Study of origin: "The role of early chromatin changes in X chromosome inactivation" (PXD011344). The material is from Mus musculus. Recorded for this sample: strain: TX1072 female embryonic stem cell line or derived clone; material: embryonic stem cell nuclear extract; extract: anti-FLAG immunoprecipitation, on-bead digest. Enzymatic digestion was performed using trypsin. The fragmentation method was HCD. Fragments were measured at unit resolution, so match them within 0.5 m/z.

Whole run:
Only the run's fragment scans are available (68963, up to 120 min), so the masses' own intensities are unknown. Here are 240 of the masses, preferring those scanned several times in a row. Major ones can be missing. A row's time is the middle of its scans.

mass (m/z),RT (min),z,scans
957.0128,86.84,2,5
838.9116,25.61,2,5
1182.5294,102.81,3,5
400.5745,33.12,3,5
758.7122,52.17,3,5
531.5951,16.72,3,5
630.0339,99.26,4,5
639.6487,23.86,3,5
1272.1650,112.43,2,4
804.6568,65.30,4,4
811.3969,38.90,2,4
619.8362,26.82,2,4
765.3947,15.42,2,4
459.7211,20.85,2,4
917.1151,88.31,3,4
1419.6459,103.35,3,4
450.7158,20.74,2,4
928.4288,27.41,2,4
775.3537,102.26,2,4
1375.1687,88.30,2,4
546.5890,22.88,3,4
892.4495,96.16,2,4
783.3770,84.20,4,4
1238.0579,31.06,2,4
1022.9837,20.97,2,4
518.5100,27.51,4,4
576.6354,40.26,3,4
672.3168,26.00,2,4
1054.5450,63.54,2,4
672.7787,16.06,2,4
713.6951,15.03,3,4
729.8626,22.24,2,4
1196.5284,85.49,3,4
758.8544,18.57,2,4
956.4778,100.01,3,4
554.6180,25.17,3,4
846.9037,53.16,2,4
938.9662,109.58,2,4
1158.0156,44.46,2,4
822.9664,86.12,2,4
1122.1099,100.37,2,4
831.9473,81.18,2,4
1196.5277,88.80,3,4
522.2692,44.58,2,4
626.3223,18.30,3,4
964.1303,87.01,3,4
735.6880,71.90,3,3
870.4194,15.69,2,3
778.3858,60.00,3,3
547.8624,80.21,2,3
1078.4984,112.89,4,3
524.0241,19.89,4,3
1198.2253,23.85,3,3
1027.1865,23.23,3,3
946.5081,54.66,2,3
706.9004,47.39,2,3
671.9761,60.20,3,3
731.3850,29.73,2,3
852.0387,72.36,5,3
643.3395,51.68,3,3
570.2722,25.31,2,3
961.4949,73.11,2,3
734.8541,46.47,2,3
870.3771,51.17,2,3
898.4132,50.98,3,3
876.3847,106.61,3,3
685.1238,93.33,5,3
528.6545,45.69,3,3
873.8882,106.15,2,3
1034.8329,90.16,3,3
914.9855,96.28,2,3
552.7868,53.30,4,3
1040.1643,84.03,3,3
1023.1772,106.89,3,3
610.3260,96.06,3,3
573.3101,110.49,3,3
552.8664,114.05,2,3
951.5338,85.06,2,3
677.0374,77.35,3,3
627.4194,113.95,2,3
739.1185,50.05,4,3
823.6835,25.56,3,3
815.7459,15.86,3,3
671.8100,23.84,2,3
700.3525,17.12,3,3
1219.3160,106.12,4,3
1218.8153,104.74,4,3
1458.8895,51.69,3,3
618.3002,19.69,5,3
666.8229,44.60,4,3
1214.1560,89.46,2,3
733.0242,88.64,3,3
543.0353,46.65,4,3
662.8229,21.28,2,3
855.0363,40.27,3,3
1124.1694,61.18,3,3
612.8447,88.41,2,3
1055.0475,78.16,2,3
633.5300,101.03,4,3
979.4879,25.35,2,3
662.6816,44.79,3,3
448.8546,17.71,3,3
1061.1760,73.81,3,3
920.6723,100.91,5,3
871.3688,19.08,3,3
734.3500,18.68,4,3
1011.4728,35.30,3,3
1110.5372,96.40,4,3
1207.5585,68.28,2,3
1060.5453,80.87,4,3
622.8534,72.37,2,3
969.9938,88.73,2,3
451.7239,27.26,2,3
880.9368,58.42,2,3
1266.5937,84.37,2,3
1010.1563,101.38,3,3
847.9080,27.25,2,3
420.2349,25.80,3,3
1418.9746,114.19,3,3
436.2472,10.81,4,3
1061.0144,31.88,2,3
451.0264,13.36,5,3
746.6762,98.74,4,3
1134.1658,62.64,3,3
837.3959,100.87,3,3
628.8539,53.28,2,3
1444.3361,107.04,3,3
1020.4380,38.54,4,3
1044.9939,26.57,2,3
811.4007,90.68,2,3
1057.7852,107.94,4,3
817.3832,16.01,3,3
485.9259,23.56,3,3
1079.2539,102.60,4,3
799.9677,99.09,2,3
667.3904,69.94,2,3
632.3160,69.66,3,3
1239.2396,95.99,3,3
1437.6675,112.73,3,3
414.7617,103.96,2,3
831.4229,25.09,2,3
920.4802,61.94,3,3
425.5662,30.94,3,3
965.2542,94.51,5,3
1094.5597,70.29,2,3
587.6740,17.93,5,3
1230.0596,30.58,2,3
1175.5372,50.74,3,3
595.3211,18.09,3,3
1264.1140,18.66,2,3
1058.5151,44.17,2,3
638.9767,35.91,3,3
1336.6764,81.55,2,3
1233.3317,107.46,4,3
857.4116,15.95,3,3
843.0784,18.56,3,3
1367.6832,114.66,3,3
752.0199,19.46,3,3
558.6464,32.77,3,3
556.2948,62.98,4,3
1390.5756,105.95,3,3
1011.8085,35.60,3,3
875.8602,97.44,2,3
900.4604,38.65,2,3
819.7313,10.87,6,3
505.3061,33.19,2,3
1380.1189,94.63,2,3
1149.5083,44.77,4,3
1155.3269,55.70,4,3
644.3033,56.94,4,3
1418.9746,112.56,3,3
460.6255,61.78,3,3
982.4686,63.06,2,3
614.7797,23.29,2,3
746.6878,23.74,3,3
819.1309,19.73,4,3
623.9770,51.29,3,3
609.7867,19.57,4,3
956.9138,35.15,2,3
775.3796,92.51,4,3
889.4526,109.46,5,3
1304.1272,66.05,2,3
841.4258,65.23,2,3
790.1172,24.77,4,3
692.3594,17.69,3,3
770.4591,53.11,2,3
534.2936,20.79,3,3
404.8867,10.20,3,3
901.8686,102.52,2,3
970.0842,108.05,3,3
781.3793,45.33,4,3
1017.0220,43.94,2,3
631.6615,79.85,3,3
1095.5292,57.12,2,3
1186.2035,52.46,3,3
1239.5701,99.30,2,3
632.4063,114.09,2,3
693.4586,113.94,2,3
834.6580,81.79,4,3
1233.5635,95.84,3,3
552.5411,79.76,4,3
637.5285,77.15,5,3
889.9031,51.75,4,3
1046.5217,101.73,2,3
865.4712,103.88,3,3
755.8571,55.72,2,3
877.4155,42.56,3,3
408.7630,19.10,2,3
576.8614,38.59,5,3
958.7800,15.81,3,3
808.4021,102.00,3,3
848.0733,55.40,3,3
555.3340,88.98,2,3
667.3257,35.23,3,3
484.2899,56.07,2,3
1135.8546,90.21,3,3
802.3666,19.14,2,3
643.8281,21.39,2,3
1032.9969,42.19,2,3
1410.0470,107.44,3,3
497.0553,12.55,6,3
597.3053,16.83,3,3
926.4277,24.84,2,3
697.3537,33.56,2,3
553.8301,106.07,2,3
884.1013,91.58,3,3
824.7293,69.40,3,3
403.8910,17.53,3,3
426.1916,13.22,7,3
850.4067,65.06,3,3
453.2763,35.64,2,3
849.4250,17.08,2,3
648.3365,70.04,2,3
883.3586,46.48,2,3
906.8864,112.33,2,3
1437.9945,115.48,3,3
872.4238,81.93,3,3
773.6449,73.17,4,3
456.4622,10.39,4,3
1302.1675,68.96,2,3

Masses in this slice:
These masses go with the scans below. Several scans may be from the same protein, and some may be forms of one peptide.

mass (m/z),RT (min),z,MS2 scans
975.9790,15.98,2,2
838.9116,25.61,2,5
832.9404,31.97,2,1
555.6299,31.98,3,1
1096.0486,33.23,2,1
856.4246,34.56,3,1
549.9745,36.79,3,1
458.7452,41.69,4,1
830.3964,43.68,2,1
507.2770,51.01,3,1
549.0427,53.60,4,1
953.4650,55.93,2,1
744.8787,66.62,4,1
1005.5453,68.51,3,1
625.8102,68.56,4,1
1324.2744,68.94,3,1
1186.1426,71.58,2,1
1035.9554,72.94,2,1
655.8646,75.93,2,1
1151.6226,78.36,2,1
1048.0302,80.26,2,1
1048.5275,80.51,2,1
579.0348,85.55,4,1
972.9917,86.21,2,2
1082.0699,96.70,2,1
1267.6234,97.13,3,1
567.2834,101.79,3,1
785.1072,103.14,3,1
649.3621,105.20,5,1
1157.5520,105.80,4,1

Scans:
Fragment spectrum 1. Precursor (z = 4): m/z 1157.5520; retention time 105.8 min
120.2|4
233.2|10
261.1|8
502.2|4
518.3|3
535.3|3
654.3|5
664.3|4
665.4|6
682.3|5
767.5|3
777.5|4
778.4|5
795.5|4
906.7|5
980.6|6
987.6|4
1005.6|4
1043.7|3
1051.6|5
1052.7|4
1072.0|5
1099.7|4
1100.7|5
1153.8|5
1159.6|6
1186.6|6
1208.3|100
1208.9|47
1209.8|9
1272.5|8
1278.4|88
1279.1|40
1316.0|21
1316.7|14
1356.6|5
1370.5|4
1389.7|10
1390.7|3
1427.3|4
Fragment ions:
y9	1099.7
y10 +S	1186.6
y31 3+	1208.3
y33 3+ +PI	1278.4
y34 3+ +I	1316.0
b2 +FL	261.1
b6	682.3
b7 +I	795.5
b9 +PI	1005.6
b11 +PG	1159.6
b5-NH3	502.2
b6-H2O	664.3
b6-NH3	665.4
b7-H2O	777.5
b7-NH3	778.4
a2	233.2
a6	654.3
a7	767.5
ID: FLSNGYIPIPGQQDKDNFQETMEAMHIMGFSHEEILSMLK selected as M+1
Confidence in the match: moderate
Source protein: Myosin-10 (Myh10, Q61879), if the peptide is right

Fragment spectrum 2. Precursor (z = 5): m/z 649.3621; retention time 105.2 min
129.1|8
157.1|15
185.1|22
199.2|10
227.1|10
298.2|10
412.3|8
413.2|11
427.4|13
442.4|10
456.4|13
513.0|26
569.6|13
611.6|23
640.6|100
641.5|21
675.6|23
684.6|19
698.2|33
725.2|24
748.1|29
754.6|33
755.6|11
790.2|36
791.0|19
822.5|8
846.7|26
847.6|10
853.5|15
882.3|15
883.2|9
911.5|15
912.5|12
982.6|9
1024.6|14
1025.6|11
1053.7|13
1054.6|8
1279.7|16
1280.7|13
Fragment ions:
y3 +HKK	412.3
y8	853.5
y8 2+	427.4
y12	1279.7
y12 2+	640.6
y13 2+ +D	698.2
y14 2+ +L	754.6
y15 2+ +A	790.2
y16 2+ +L	846.7
y17 2+ +A	882.3
b8	911.5
b8 2+	456.4
b9 +L	1024.6
b9 2+	513.0
b10 2+ +L	569.6
b12 2+ +TE	684.6
y9 or b18 2+	982.6
y10 or y20 2+	1053.7
b9 iso1	1025.6
y12 iso1	1280.7
ID: QQHFLSGLLLTELALALDPEAEGASLLHKK
Confidence in the match: very strong
Source protein: Dedicator of cytokinesis protein 6 (Dock6, Q8VDR9)

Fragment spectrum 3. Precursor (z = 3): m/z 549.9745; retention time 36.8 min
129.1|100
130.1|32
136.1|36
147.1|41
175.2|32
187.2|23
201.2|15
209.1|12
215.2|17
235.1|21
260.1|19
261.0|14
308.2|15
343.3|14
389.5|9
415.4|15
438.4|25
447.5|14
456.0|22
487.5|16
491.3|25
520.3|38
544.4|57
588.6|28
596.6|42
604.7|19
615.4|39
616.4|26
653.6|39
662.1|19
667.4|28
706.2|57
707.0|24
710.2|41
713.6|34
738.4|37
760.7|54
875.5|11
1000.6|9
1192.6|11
Fragment ions:
y1 +K	147.1
y2 +I	260.1
y4 +PY	520.3
y5 +F	667.4
y6 +A	738.4
y7 +H	875.5
y7 2+	438.4
y10 +STE	1192.6
y10 2+	596.6
y11 2+ +L	653.6
y12 2+ +L	710.2
y13 2+ +T	760.7
b3 +KTL	343.3
b8 2+	456.0
b9 2+ +A	491.3
y1-H2O	129.1
imm(Y)	136.1
ID: KTLLSTEHAFPYIK
Confidence in the match: very strong
Source protein: Dedicator of cytokinesis protein 6 (Dock6, Q8VDR9)

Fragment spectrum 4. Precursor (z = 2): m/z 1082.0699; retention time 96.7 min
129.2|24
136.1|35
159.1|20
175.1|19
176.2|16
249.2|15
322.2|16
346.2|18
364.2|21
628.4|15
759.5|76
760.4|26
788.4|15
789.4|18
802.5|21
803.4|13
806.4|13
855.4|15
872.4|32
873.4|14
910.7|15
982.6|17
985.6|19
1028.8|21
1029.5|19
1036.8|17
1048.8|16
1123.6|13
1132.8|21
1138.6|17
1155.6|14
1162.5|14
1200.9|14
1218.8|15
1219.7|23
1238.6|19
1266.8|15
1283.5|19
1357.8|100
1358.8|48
Fragment ions:
y1 +R	175.1
y7	759.5
y8 +I	872.4
y9 +I	985.6
y10 +F	1132.8
y12 +PQ	1357.8
b8	806.4
y8-NH3	855.4
b8-H2O	788.4
b8-NH3	789.4
imm(Y)	136.1
y7 iso1	760.4
y8 iso1	873.4
y12 iso1	1358.8
ID: LGYAGNTEPQFIIPSCIAIR
Confidence in the match: strong
Source protein: Actin-related protein 3B (Actr3b, Q641P0)

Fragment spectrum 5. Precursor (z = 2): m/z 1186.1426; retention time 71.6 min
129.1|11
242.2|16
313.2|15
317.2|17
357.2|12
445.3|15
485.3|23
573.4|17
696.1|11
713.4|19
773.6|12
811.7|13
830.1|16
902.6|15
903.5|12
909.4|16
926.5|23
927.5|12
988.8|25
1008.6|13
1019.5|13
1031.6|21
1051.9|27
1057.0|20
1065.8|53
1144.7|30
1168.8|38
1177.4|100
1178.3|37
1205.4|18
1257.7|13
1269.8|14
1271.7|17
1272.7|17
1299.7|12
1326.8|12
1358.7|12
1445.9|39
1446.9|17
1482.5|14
Fragment ions:
y3 +GIK	317.2
y4 +K	445.3
y5 +K	573.4
y7 +AE	773.6
y8 +E	902.6
y9 +E	1031.6
y10 +L	1144.7
y11 +L	1257.7
y12 +T	1358.7
y13 +S	1445.9
y15 2+ +NV	830.1
y18 2+ +ELD	1008.6
y19 2+ +N	1065.8
b2 +LQ	242.2
b4 +NE	485.3
b6 +LD	713.4
b8 +NV	926.5
y1-H2O	129.1
b8-NH3	909.4
precursor-H2O 2+	1177.4
b8 iso1	927.5
y13 iso1	1446.9
ID: LQNELDNVSTLLEEAEKKGIK
Confidence in the match: very strong
Source protein: Myosin-10 (Myh10, Q61879)

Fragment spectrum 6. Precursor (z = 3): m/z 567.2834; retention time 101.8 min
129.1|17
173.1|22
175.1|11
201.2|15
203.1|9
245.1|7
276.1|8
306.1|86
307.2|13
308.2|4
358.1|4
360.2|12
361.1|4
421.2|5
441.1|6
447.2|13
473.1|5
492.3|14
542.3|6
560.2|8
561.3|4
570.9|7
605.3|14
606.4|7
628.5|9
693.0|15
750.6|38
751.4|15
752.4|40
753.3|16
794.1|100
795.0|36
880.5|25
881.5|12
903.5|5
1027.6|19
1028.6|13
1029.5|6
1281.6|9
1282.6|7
Fragment ions:
y1 +R	175.1
y2 +M	306.1
y3 +D	421.2
y4 +A	492.3
y5 +L	605.3
y6 +F	752.4
y7 +K	880.5
y7 2+	441.1
y8 +F	1027.6
y9 2+ +L	570.9
y10 2+ +D	628.5
y11 2+ +E	693.0
y12 2+ +D	750.6
y13 2+ +S	794.1
b2 +LS	201.2
b5 +DED	560.2
b5-H2O	542.3
a2	173.1
y5 iso1	606.4
y6 iso1	753.3
y7 iso1	881.5
y8 iso1	1028.6
ID: LSDEDLFKFLADMR
Confidence in the match: very strong
Source protein: Dedicator of cytokinesis protein 6 (Dock6, Q8VDR9)

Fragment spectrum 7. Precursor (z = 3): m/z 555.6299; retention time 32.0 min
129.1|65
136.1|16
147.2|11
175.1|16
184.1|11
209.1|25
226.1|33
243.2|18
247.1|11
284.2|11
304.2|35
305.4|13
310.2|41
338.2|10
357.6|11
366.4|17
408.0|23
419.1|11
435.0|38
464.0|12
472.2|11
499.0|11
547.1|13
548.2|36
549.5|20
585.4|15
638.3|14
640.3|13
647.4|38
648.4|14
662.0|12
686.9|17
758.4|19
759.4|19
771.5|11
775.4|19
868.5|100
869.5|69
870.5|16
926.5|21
Fragment ions:
y1 +R	175.1
y2 +E	304.2
y3 +D	419.1
y4 +E	548.2
y5 +V	647.4
y6 +Q	775.4
b6	759.4
y6-NH3	758.4
ID: KLKEIFMQVEDER
Confidence in the match: very strong
Source protein: Myosin-10 (Myh10, Q61879)

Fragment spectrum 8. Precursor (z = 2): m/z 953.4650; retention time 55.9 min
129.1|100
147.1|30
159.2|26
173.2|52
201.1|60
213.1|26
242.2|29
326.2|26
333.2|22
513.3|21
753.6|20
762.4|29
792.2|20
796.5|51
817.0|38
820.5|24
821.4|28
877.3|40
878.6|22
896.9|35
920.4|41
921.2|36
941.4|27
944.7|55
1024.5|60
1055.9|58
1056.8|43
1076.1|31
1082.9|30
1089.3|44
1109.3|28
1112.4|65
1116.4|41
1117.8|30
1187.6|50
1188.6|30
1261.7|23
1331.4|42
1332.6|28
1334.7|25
Fragment ions:
y1 +K	147.1
y3 +SV	333.2
y7	762.4
y8 +D	877.3
y9 +F	1024.5
y10 +Y	1187.6
y11 +F	1334.7
b2 +KI	242.2
y1-H2O	129.1
precursor-H2O 2+	944.7
y10 iso1	1188.6
ID: KISENFYFDLNSDSVK
Confidence in the match: very strong
Source protein: Dedicator of cytokinesis protein 6 (Dock6, Q8VDR9)

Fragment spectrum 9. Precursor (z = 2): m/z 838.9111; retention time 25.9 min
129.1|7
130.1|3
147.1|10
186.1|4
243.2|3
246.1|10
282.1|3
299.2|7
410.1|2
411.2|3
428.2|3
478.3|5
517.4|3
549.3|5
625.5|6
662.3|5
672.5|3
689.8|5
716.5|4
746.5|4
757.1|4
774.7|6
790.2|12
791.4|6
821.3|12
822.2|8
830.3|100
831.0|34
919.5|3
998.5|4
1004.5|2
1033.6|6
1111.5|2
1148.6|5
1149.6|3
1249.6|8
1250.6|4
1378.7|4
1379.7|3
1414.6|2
Fragment ions:
y1 +K	147.1
y2 +V	246.1
y4 +CE	478.3
y5 +A	549.3
y6 +L	662.3
y8 +KE	919.5
y9 +N	1033.6
y9 2+	517.4
y10 +D	1148.6
y11 +T	1249.6
y11 2+	625.5
y12 +E	1378.7
y12 2+	689.8
y13 2+ +L	746.5
b2 +QG	186.1
b3 +L	299.2
b4 +E	428.2
y1-H2O	129.1
b3-NH3	282.1
b4-H2O	410.1
b4-NH3	411.2
b9-NH3	998.5
b10-NH3	1111.5
b13-NH3	1414.6
precursor-H2O 2+	830.3
y10 iso1	1149.6
y11 iso1	1250.6
y12 iso1	1379.7
ID: QGLETDNKELACEVK
Confidence in the match: very strong
Source protein: Myosin-10 (Myh10, Q61879)

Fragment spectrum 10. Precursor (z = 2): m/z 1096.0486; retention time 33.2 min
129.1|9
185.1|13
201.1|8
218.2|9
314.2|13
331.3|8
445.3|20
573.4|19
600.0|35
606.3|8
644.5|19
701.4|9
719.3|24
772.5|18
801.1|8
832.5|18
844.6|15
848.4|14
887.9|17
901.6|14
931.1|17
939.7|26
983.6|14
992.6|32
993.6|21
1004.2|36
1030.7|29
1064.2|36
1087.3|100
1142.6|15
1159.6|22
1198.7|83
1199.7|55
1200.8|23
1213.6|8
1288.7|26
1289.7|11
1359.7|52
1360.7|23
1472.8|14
Fragment ions:
y2 +AK	218.2
y3 +L	331.3
y4 +N	445.3
y5 +K	573.4
y6 +A	644.5
y7 +K	772.5
y8 +E	901.6
y9 +E	1030.7
y10 +E	1159.6
y11 +E	1288.7
y12 +A	1359.7
y13 +L	1472.8
y14 2+ +Q	801.1
y15 2+ +S	844.6
y16 2+ +S	887.9
y17 2+ +C	939.7
y18 2+ +E	1004.2
b2 +IA	185.1
b3 +E	314.2
b7	719.3
b8 +L	832.5
y1-H2O	129.1
y2-NH3	201.1
y10-NH3	1142.6
b7-H2O	701.4
precursor-H2O 2+	1087.3
y11 iso1	1289.7
y12 iso1	1360.7
ID: IAECSSQLAEEEEKAKNLAK
Confidence in the match: very strong
Source protein: Myosin-10 (Myh10, Q61879)

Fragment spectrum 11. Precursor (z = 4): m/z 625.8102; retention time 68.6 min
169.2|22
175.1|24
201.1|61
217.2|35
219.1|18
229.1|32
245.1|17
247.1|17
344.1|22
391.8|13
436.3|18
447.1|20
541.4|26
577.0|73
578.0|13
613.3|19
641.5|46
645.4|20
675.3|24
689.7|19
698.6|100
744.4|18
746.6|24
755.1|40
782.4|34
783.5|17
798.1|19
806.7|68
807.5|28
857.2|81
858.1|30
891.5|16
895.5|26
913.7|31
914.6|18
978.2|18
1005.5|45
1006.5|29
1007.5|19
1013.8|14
Fragment ions:
y1 +R	175.1
y5	645.4
y6 +H	782.4
y6 2+	391.8
y7 +L	895.5
y9 2+ +SV	541.4
y10 2+ +A	577.0
y11 2+ +E	641.5
y12 2+ +N	698.6
y13 2+ +L	755.1
y14 2+ +C	806.7
y15 2+ +T	857.2
y16 2+ +L	913.7
y17 2+ +E	978.2
y18 2+ +A	1013.8
b2 +VE	229.1
b3 +D	344.1
b6 +MAE	675.3
a2	201.1
y6 iso1	783.5
ID: VEDMAELTCLNEASVLHNLKDR
Confidence in the match: very strong
Source protein: Myosin-10 (Myh10, Q61879)

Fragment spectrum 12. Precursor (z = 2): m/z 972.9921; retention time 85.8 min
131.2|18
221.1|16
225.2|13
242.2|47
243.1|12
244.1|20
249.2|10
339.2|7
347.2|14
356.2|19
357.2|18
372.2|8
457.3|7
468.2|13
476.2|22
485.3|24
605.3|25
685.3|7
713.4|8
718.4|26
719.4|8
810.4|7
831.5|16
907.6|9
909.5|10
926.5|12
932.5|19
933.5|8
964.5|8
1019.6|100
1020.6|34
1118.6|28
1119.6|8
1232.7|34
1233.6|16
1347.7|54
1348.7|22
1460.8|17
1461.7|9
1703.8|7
Compared with scan 5, this peptide measures about 426.30 Da lighter. Recurring here: scan 5's b2, b4, b6 and b8. Shifted by that mass: scan 5's y7 to 347.2 (y3 here), y8 to 476.2 (y4 here), y9 to 605.3 (y5 here), y10 to 718.4 (y6 here), y11 to 831.5 (y7 here).
Fragment ions:
y3 +AEK	347.2
y4 +E	476.2
y5 +E	605.3
y6 +L	718.4
y7 +L	831.5
y8 +T	932.5
y9 +S	1019.6
y10 +V	1118.6
y11 +N	1232.7
y12 +D	1347.7
y13 +L	1460.8
y15 +NE	1703.8
b2 +LQ	242.2
b3 +N	356.2
b4 +E	485.3
b6 +LD	713.4
b8 +NV	926.5
y16-H2O 2+	907.6
b2-NH3	225.2
b3-NH3	339.2
b4-NH3	468.2
b7-NH3	810.4
b8-NH3	909.5
a4	457.3
a6	685.3
y6 iso1	719.4
y8 iso1	933.5
y9 iso1	1020.6
y10 iso1	1119.6
y11 iso1	1233.6
y12 iso1	1348.7
y13 iso1	1461.7
ID: LQNELDNVSTLLEEAEK
Confidence in the match: very strong
Source protein: Myosin-10 (Myh10, Q61879)

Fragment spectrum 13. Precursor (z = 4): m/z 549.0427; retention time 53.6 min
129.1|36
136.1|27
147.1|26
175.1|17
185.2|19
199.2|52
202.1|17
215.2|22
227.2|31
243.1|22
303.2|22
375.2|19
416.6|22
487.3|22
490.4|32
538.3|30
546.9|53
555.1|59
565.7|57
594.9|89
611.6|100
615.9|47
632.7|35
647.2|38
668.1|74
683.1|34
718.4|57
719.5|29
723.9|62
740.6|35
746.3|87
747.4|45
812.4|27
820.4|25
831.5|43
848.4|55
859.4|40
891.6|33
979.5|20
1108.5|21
Fragment ions:
y1 +K	147.1
y8	979.5
y8 2+	490.4
y9 +E	1108.5
y9 2+	555.1
y10 2+ +L	611.6
y11 2+ +L	668.1
b5	647.2
b6 +V	746.3
b7 +L	859.4
y1-H2O	129.1
b2-NH3 or y2-NH3	243.1
b6 iso1	747.4
ID: KMEEEVLLLEDQNSKFIK
Confidence in the match: strong
Source protein: Myosin-10 (Myh10, Q61879)

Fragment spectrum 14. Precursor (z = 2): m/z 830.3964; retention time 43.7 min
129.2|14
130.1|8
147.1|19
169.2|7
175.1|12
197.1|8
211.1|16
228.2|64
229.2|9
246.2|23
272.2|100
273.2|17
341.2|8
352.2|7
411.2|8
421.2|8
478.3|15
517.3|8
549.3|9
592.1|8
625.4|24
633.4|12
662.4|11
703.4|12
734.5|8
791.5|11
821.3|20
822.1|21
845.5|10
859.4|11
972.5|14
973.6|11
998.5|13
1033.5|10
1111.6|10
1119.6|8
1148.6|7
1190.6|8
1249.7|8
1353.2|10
Against scan 9, the neutral mass is about 17.03 Da lighter. Shared peaks include scan 9's y4, y5, y6, y9, y9 2+, y10, y11 and y11 2+. Shifted by that mass: scan 9's b2 to 169.2, b4 to 411.2.
Fragment ions:
y1 +K	147.1
y2 +V	246.2
y4 +CE	478.3
y5 +A	549.3
y6 +L	662.4
y7 +E	791.5
y9 +NK	1033.5
y9 2+	517.3
y10 +D	1148.6
y11 +T	1249.7
y11 2+	625.4
b2 +[Gln->pyro-Glu]-QG	169.2
b4 +LE	411.2
b9	998.5
b10 +L	1111.6
b11 2+ +A	592.1
y1-H2O	129.2
y2-H2O	228.2
precursor-H2O 2+	821.3
ID: [Gln->pyro-Glu]-QGLETDNKELACEVK
Confidence in the match: very strong
Source protein: Myosin-10 (Myh10, Q61879)

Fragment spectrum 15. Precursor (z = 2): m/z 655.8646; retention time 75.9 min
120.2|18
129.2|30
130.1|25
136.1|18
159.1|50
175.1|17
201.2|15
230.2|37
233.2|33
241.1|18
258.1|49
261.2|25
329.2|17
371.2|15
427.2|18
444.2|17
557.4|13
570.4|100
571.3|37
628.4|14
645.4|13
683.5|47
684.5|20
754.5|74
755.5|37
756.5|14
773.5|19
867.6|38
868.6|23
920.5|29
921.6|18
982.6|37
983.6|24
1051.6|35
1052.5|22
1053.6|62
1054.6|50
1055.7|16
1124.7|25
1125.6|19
Fragment ions:
y1 +R	175.1
y5	570.4
y6 +L	683.5
y7 +A	754.5
y8 +L	867.6
y9 +D	982.6
y10 +A	1053.6
y11 +A	1124.7
b2 +WA	258.1
b3 +A	329.2
b4 +D	444.2
b5 +L	557.4
b6 +A	628.4
b2-NH3	241.1
b4-NH3	427.2
a2	230.2
y5 iso1	571.3
y6 iso1	684.5
y7 iso1	755.5
y8 iso1	868.6
y9 iso1	983.6
y10 iso1	1054.6
y11 iso1	1125.6
ID: WAADLALPQLGR
Confidence in the match: very strong
Source protein: Dedicator of cytokinesis protein 6 (Dock6, Q8VDR9)

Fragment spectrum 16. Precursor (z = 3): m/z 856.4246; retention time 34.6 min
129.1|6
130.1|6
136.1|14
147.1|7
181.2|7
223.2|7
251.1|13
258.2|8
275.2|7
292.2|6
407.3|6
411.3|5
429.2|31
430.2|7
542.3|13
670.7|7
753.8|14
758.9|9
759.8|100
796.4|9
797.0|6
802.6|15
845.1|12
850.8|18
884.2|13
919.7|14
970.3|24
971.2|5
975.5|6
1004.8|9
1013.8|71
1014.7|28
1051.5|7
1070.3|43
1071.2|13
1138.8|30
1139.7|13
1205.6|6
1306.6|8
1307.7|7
Fragment ions:
y1 +K	147.1
y7	975.5
y9 +TE	1205.6
y10 +T	1306.6
y12 2+ +PI	758.9
y13 2+ +S	802.6
y14 2+ +Y	884.2
y15 2+ +A	919.7
y16 2+ +T	970.3
y17 2+ +S	1013.8
y18 2+ +L	1070.3
y19 2+ +H	1138.8
y19 3+	759.8
b2 +YQ	292.2
b3 +H	429.2
b4 +L	542.3
b9	1051.5
b14 2+	797.0
y1-H2O	129.1
y2-NH3	258.2
y17-H2O 2+	1004.8
b3-H2O	411.3
precursor-H2O 3+	850.8
imm(Y)	136.1
b3 iso1	430.2
y10 iso1	1307.7
ID: YQHLSTAYSPITTETQREWQK
Confidence in the match: very strong
Source protein: Dedicator of cytokinesis protein 6 (Dock6, Q8VDR9)

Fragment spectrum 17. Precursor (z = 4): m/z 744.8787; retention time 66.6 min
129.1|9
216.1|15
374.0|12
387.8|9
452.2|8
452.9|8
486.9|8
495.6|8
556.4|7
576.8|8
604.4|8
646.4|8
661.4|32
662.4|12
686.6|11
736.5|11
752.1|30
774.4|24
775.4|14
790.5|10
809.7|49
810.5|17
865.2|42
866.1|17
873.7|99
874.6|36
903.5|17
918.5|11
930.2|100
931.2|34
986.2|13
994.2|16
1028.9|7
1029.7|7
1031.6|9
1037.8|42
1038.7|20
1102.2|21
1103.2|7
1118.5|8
Fragment ions:
y3 2+ +RQK	216.1
y5 +ET	661.4
y6 +E	790.5
y7 +Q	918.5
y8 +L	1031.6
y12 2+	752.1
y13 2+ +D	809.7
y14 2+ +Q	873.7
y15 2+ +L	930.2
y16 2+ +Q	994.2
y17 2+ +S	1037.8
y18 2+ +E	1102.2
b6	604.4
b8 +GL	774.4
b8 2+	387.8
b9 +E	903.5
b9 2+	452.2
b11 +SQ	1118.5
y1-H2O	129.1
y5 iso1	662.4
b8 iso1	775.4
ID: FAKDAAGLESQLQDTQELLQEETRQK
Confidence in the match: very strong
Source protein: Myosin-10 (Myh10, Q61879)

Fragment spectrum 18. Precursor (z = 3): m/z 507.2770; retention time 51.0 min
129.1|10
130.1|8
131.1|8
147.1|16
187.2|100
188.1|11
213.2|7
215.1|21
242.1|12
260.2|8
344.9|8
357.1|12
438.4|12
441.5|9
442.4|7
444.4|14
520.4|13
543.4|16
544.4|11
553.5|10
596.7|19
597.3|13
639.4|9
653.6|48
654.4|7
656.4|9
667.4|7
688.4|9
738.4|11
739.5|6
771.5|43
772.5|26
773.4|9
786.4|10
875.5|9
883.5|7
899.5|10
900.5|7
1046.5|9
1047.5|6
Compared with scan 3, the neutral mass is about 128.09 Da lighter. Shared peaks include scan 3's y2, y4, y5, y6, y7, y7 2+, y10 2+ and y11 2+. Moved by the same mass: scan 3's b3 to 215.1 (b2 here).
Fragment ions:
y1 +K	147.1
y2 +I	260.2
y4 +PY	520.4
y5 +F	667.4
y6 +A	738.4
y7 +H	875.5
y7 2+	438.4
y9 2+ +TE	553.5
y10 2+ +S	596.7
y11 2+ +L	653.6
b2 +TL	215.1
y1-H2O	129.1
y2-H2O	242.1
a2	187.2
y6 iso1	739.5
ID: TLLSTEHAFPYIK
Confidence in the match: very strong
Source protein: Dedicator of cytokinesis protein 6 (Dock6, Q8VDR9)

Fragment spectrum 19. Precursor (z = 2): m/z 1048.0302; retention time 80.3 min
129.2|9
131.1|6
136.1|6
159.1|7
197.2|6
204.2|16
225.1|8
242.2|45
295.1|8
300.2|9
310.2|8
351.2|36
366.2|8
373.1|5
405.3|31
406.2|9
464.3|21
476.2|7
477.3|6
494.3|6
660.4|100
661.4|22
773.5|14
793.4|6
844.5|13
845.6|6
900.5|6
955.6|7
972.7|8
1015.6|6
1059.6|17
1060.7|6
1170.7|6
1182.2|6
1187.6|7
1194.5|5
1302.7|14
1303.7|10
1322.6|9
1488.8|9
Fragment ions:
y2 +GK	204.2
y3 +F	351.2
y4 +I	464.3
y6 +PV	660.4
y7 +L	773.5
y8 +A	844.5
y9 +Q	972.7
y10 +S	1059.6
y11 +Q	1187.6
y12 +D	1302.7
y14 +GE	1488.8
b2 +IQ	242.2
b3 +Y	405.3
b7	793.4
b12	1322.6
y1-H2O	129.2
y9-NH3	955.6
y11-NH3	1170.7
b2-NH3	225.1
imm(Y)	136.1
b3 iso1	406.2
y6 iso1	661.4
y8 iso1	845.6
y10 iso1	1060.7
y12 iso1	1303.7
ID: IQYMAGEDQSQALPVIFGK
Confidence in the match: very strong
Source protein: Dedicator of cytokinesis protein 6 (Dock6, Q8VDR9)

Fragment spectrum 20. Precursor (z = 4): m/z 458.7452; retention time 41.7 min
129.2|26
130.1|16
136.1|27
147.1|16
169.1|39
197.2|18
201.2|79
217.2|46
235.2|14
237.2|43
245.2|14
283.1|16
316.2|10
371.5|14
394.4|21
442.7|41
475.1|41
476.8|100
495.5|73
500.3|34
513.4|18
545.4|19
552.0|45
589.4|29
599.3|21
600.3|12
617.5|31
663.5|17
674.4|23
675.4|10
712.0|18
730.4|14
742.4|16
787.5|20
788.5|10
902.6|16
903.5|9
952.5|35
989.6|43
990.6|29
Fragment ions:
y1 +K	147.1
y4 +ERL	545.4
y5 +E	674.4
y6 +L	787.5
y6 2+	394.4
y7 +D	902.6
y8 +S	989.6
y8 2+	495.5
y9 2+ +I	552.0
y10 2+ +M	617.5
b4	500.3
b5 +V	599.3
b6 +M	730.4
y1-H2O	129.2
y5 iso1	675.4
y6 iso1	788.5
y7 iso1	903.5
y8 iso1	990.6
ID: NKQEVMISDLEERLK
Confidence in the match: very strong
Source protein: Myosin-10 (Myh10, Q61879)

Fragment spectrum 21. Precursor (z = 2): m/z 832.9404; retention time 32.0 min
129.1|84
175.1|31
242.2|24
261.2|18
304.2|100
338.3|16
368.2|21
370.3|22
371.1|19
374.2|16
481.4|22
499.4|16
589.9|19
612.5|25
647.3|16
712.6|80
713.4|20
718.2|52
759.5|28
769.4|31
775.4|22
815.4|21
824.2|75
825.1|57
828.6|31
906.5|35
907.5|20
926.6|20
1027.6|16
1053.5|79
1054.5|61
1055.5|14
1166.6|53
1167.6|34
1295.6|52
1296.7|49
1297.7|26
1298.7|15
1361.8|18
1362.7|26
Same neutral mass as scan 7, in a different charge state and at about the same time. Shared peaks include scan 7's b6, y1, y2, y5 and y6.
Fragment ions:
y1 +R	175.1
y2 +E	304.2
y5 +VED	647.3
y6 +Q	775.4
y7 +M	906.5
y8 +F	1053.5
y9 +I	1166.6
y10 +E	1295.6
y11 2+ +K	712.6
y12 2+ +L	769.4
b2 +KL	242.2
b3 +K	370.3
b4 +E	499.4
b5 +I	612.5
b6 +F	759.5
b11	1361.8
b4-H2O	481.4
precursor-H2O 2+	824.2
y7 iso1	907.5
y8 iso1	1054.5
y9 iso1	1167.6
y10 iso1	1296.7
ID: KLKEIFMQVEDER
Confidence in the match: very strong
Source protein: Myosin-10 (Myh10, Q61879)

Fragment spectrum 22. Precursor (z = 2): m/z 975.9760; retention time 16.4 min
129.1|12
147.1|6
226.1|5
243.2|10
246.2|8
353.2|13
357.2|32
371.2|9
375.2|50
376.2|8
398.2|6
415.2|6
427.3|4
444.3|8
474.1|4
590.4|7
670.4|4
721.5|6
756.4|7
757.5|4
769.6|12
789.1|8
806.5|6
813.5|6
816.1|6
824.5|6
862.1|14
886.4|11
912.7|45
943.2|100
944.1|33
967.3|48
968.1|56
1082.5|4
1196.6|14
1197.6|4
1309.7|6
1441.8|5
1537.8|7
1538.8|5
Fragment ions:
y1 +K	147.1
y2 +V	246.2
y3 +E	375.2
b2 +NK	243.2
b3 +Q	371.2
b6 +GLE	670.4
b8 +TD	886.4
b13	1441.8
b13 2+	721.5
b14 2+ +C[Dioxidation]	789.1
y1-H2O	129.1
y3-H2O	357.2
y7-NH3	806.5
b2-NH3	226.1
b3-H2O	353.2
precursor-H2O 2+	967.3
y3 iso1	376.2
ID: NKQGLETDNKELAC[Dioxidation]EVK
Confidence in the match: strong
Source protein: Myosin-10 (Myh10, Q61879)

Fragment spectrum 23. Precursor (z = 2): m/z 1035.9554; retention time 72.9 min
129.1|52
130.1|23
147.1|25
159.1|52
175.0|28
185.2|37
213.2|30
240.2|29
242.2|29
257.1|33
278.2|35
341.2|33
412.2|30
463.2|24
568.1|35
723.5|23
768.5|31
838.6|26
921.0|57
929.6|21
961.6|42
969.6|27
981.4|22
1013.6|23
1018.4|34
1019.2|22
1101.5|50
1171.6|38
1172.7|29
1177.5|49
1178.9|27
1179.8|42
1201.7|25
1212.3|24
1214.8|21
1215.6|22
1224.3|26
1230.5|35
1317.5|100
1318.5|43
Fragment ions:
y1 +K	147.1
y2 +M	278.2
y9	1101.5
y10 +E	1230.5
y11 +S	1317.5
b2 +VL	213.2
b3 +Q	341.2
y1-H2O	129.1
y8-NH3	981.4
a2	185.2
y11 iso1	1318.5
ID: VLQQGDISECCE[Dehydrated]PYM[Oxidation]VMK
Confidence in the match: very weak
Source protein: Dedicator of cytokinesis protein 6 (Dock6, Q8VDR9), if the peptide is right

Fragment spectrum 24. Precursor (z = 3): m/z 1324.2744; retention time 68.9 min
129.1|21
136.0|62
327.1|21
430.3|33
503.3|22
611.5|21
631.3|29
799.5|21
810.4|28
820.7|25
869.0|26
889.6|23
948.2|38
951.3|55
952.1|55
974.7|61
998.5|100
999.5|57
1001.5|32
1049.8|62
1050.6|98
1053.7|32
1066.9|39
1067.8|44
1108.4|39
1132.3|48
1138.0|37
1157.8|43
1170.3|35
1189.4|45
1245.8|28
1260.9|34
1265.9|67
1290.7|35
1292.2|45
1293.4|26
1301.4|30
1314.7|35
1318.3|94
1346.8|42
Fragment ions:
y16 2+	889.6
y18 2+ +HS	1001.5
y19 2+ +P	1049.8
y24 2+	1301.4
b7	810.4
b19 2+	1053.7
b21 2+ +SA	1132.3
b22 2+ +I	1189.4
b25 2+ +SDI	1346.8
b32 3+	1157.8
y1-H2O	129.1
precursor-H2O 3+	1318.3
imm(Y)	136.0
ID: IRQPSIDLTDDDQTSSVPHSAISDIMSSDQETYSCK selected as M+1
Confidence in the match: moderate
Source protein: Centrosomal protein of 170 kDa (Cep170, Q6A065), if the peptide is right

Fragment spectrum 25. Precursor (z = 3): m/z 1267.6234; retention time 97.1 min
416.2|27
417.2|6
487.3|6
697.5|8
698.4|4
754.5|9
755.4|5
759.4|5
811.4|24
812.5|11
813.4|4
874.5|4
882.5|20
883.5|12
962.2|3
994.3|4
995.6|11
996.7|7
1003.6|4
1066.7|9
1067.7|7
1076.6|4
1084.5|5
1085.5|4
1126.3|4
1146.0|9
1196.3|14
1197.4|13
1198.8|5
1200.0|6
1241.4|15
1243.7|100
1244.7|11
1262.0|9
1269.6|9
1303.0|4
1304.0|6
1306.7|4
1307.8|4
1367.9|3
Fragment ions:
y4	416.2
y5 +A	487.3
y7 +PL	697.5
y8 +G	754.5
y9 +G	811.4
y10 +A	882.5
y11 +I	995.6
y12 +A	1066.7
y15 +VAM	1367.9
b7	759.4
b8 +D	874.5
b10 +SD	1076.6
b12 +TE	1306.7
y25-H2O 2+	1146.0
precursor-H2O 3+	1262.0
y4 iso1	417.2
y7 iso1	698.4
y8 iso1	755.4
y9 iso1	812.5
y10 iso1	883.5
y11 iso1	996.7
y12 iso1	1067.7
ID: SRLASMLDSDTEGEGDIGSTINPSVAMAIAGGPLAPGSR
Confidence in the match: strong
Source protein: Dedicator of cytokinesis protein 6 (Dock6, Q8VDR9)

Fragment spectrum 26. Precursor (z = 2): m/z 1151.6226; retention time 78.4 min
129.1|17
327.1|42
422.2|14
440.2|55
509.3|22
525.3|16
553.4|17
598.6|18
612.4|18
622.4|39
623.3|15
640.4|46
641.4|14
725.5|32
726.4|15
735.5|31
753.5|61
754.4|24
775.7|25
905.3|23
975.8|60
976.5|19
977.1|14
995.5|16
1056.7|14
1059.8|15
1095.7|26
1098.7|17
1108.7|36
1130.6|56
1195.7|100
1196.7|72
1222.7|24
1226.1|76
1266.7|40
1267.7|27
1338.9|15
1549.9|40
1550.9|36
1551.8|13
Fragment ions:
y11	1098.7
y12 +P	1195.7
y12 2+	598.6
y13 +A	1266.7
y16 +PGE	1549.9
y16 2+	775.7
b5	440.2
b6 +L	553.4
b7 +S	640.4
b8 +L	753.5
b5-H2O	422.2
b7-H2O	622.4
b8-H2O	735.5
a6	525.3
a7	612.4
a8	725.5
b7-H2O iso1	623.3
b7 iso1	641.4
b8 iso1	754.4
y12 iso1	1196.7
y13 iso1	1267.7
y16 iso1	1550.9
ID: LPGGDLSLPGEAPPATVQAATLAR
Confidence in the match: strong
Source protein: Dedicator of cytokinesis protein 6 (Dock6, Q8VDR9)

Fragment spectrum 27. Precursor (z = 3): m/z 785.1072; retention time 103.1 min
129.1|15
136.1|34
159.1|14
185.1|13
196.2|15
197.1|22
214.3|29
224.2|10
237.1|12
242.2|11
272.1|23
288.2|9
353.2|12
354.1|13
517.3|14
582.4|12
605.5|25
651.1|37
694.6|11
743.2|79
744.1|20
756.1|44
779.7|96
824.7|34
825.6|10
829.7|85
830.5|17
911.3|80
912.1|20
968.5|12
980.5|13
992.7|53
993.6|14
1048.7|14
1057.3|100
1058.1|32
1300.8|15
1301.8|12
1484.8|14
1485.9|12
Fragment ions:
y4	517.3
y11	1300.8
y11 2+	651.1
y12 2+ +S	694.6
y13 +P	1484.8
y13 2+	743.2
y14 2+ +Y	824.7
y17 2+ +SVT	968.5
y20 3+ +AIF	756.1
b2 +SA	159.1
b3 +I	272.1
y1-H2O	129.1
imm(Y)	136.1
y11 iso1	1301.8
y13 iso1	1485.9
ID: SAIFSVTYPSPDIFLVVKLEK
Confidence in the match: strong
Source protein: Dedicator of cytokinesis protein 6 (Dock6, Q8VDR9)

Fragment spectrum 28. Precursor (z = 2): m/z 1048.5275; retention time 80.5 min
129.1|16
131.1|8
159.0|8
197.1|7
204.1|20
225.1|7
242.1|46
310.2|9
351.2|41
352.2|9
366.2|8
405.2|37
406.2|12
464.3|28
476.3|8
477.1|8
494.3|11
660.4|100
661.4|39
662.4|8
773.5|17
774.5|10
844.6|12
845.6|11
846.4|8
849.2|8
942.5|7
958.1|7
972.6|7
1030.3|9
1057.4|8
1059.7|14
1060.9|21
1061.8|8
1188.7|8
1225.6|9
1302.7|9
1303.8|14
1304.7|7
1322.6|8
Fragment ions:
y2 +GK	204.1
y3 +F	351.2
y4 +I	464.3
y6 +PV	660.4
y7 +L	773.5
y8 +A	844.6
y9 +Q	972.6
y10 +S	1059.7
y12 +DQ	1302.7
b2 +IQ	242.1
b3 +Y	405.2
b12	1322.6
y1-H2O	129.1
b2-NH3	225.1
y3 iso1	352.2
b3 iso1	406.2
y6 iso1	661.4
y7 iso1	774.5
ID: IQYMAGEDQSQALPVIFGK selected as M+1
Confidence in the match: weak
Next best: IQYMAGEDQ[Deamidated]SQALPVIFGK (weak)
Source protein: Dedicator of cytokinesis protein 6 (Dock6, Q8VDR9)

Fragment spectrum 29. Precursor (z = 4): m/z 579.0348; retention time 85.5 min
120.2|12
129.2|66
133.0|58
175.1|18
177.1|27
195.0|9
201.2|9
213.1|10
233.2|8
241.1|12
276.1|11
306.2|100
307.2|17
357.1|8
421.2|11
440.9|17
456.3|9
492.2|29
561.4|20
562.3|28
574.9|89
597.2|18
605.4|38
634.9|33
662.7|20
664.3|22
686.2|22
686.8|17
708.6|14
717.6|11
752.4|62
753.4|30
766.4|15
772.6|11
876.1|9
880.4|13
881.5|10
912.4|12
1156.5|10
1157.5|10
Compared with scan 6, the neutral mass is about 613.28 Da heavier. Shared peaks include scan 6's y1, y2, y3, y4, y5, y6, y7 and y7 2+.
Fragment ions:
y1 +R	175.1
y2 +M	306.2
y3 +D	421.2
y4 +A	492.2
y5 +L	605.4
y6 +F	752.4
y7 +K	880.4
y7 2+	440.9
y16 3+	662.7
y17 3+ +A	686.2
b12 2+	717.6
b2-NH3	241.1
b5-NH3	597.2
b8-NH3	912.4
b10-NH3	1156.5
b11-H2O 2+	634.9
imm(F)	120.2
y6 iso1	753.4
ID: QEAERLSDEDLFKFLADMR
Confidence in the match: very strong
Source protein: Dedicator of cytokinesis protein 6 (Dock6, Q8VDR9)

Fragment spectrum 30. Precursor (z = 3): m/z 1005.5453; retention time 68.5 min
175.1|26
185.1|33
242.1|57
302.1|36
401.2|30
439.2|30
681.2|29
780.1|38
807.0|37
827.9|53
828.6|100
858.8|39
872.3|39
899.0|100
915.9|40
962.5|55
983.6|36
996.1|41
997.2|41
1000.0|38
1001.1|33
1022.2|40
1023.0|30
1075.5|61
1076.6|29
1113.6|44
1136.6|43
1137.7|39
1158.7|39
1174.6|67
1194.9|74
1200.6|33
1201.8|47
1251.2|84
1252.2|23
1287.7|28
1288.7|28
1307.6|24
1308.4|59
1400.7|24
Fragment ions:
y1 +R	175.1
y3 +TY	439.2
y12 2+	681.2
y15 2+ +KVK	858.8
y16 2+ +D	915.9
y18 2+ +LV	1022.2
y21 2+ +DDD	1194.9
y22 2+ +L	1251.2
y23 2+ +I	1307.6
y23 3+	872.3
b3 +SVD	302.1
b4 +V	401.2
b15 2+	827.9
b18 2+ +PGD	962.5
b24 2+	1288.7
ID: SVDVILDDDLVDKVKPGDRIQVVGTYR
Confidence in the match: strong
Source protein: DNA replication licensing factor MCM3 (Mcm3, P25206)

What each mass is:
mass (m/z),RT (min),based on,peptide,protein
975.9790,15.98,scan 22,NKQGLETDNKELAC[Dioxidation]EVK,Myh10
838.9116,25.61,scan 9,QGLETDNKELACEVK,Myh10
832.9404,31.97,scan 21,KLKEIFMQVEDER,Myh10
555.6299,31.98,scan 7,KLKEIFMQVEDER,Myh10
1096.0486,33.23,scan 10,IAECSSQLAEEEEKAKNLAK,Myh10
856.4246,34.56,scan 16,YQHLSTAYSPITTETQREWQK,Dock6
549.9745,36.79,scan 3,KTLLSTEHAFPYIK,Dock6
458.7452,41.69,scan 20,NKQEVMISDLEERLK,Myh10
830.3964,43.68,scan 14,[Gln->pyro-Glu]-QGLETDNKELACEVK,Myh10
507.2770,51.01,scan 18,TLLSTEHAFPYIK,Dock6
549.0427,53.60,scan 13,KMEEEVLLLEDQNSKFIK,Myh10
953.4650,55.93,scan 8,KISENFYFDLNSDSVK,Dock6
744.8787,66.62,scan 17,FAKDAAGLESQLQDTQELLQEETRQK,Myh10
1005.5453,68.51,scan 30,SVDVILDDDLVDKVKPGDRIQVVGTYR,Mcm3
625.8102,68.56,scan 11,VEDMAELTCLNEASVLHNLKDR,Myh10
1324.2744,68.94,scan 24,IRQPSIDLTDDDQTSSVPHSAISDIMSSDQETYSCK selected as M+1 (uncertain),"Cep170, if the peptide is right"
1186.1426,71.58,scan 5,LQNELDNVSTLLEEAEKKGIK,Myh10
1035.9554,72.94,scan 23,VLQQGDISECCE[Dehydrated]PYM[Oxidation]VMK (only a guess),"Dock6, if the peptide is right"
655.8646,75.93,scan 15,WAADLALPQLGR,Dock6
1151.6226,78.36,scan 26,LPGGDLSLPGEAPPATVQAATLAR,Dock6
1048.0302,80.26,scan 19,IQYMAGEDQSQALPVIFGK,Dock6
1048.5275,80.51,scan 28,IQYMAGEDQSQALPVIFGK selected as M+1 (modification uncertain),Dock6
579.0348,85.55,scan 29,QEAERLSDEDLFKFLADMR,Dock6
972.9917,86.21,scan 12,LQNELDNVSTLLEEAEK,Myh10
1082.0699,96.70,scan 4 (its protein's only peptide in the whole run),LGYAGNTEPQFIIPSCIAIR,Actr3b (rests on one peptide)
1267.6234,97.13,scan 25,SRLASMLDSDTEGEGDIGSTINPSVAMAIAGGPLAPGSR,Dock6
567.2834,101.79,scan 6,LSDEDLFKFLADMR,Dock6
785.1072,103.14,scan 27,SAIFSVTYPSPDIFLVVKLEK,Dock6
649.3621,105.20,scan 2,QQHFLSGLLLTELALALDPEAEGASLLHKK,Dock6
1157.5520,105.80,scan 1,FLSNGYIPIPGQQDKDNFQETMEAMHIMGFSHEEILSMLK selected as M+1 (uncertain),"Myh10, if the peptide is right"

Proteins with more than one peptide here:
- Scans 2, 3, 6, 8, 15, 16, 18, 19, 25, 26, 27, 28 and 29: 12 peptides of Dedicator of cytokinesis protein 6 (Dock6, Q8VDR9). These scans cover residues 127-147, 291-306, 324-344, 460-478, 572-590, 840-863, 1138-1167, 1223-1261, 1305-1316 and 1906-1919 of its 2080 residues. Scan 23 may belong here too.
- Scans 5, 7, 9, 10, 11, 12, 13, 14, 17, 20, 21 and 22: 10 peptides of Myosin-10 (Myh10, Q61879). These scans cover residues 87-108, 982-999, 1008-1027, 1030-1044, 1225-1241, 1285-1331 and 1850-1862 of its 1976 residues. Scan 1 may belong here too.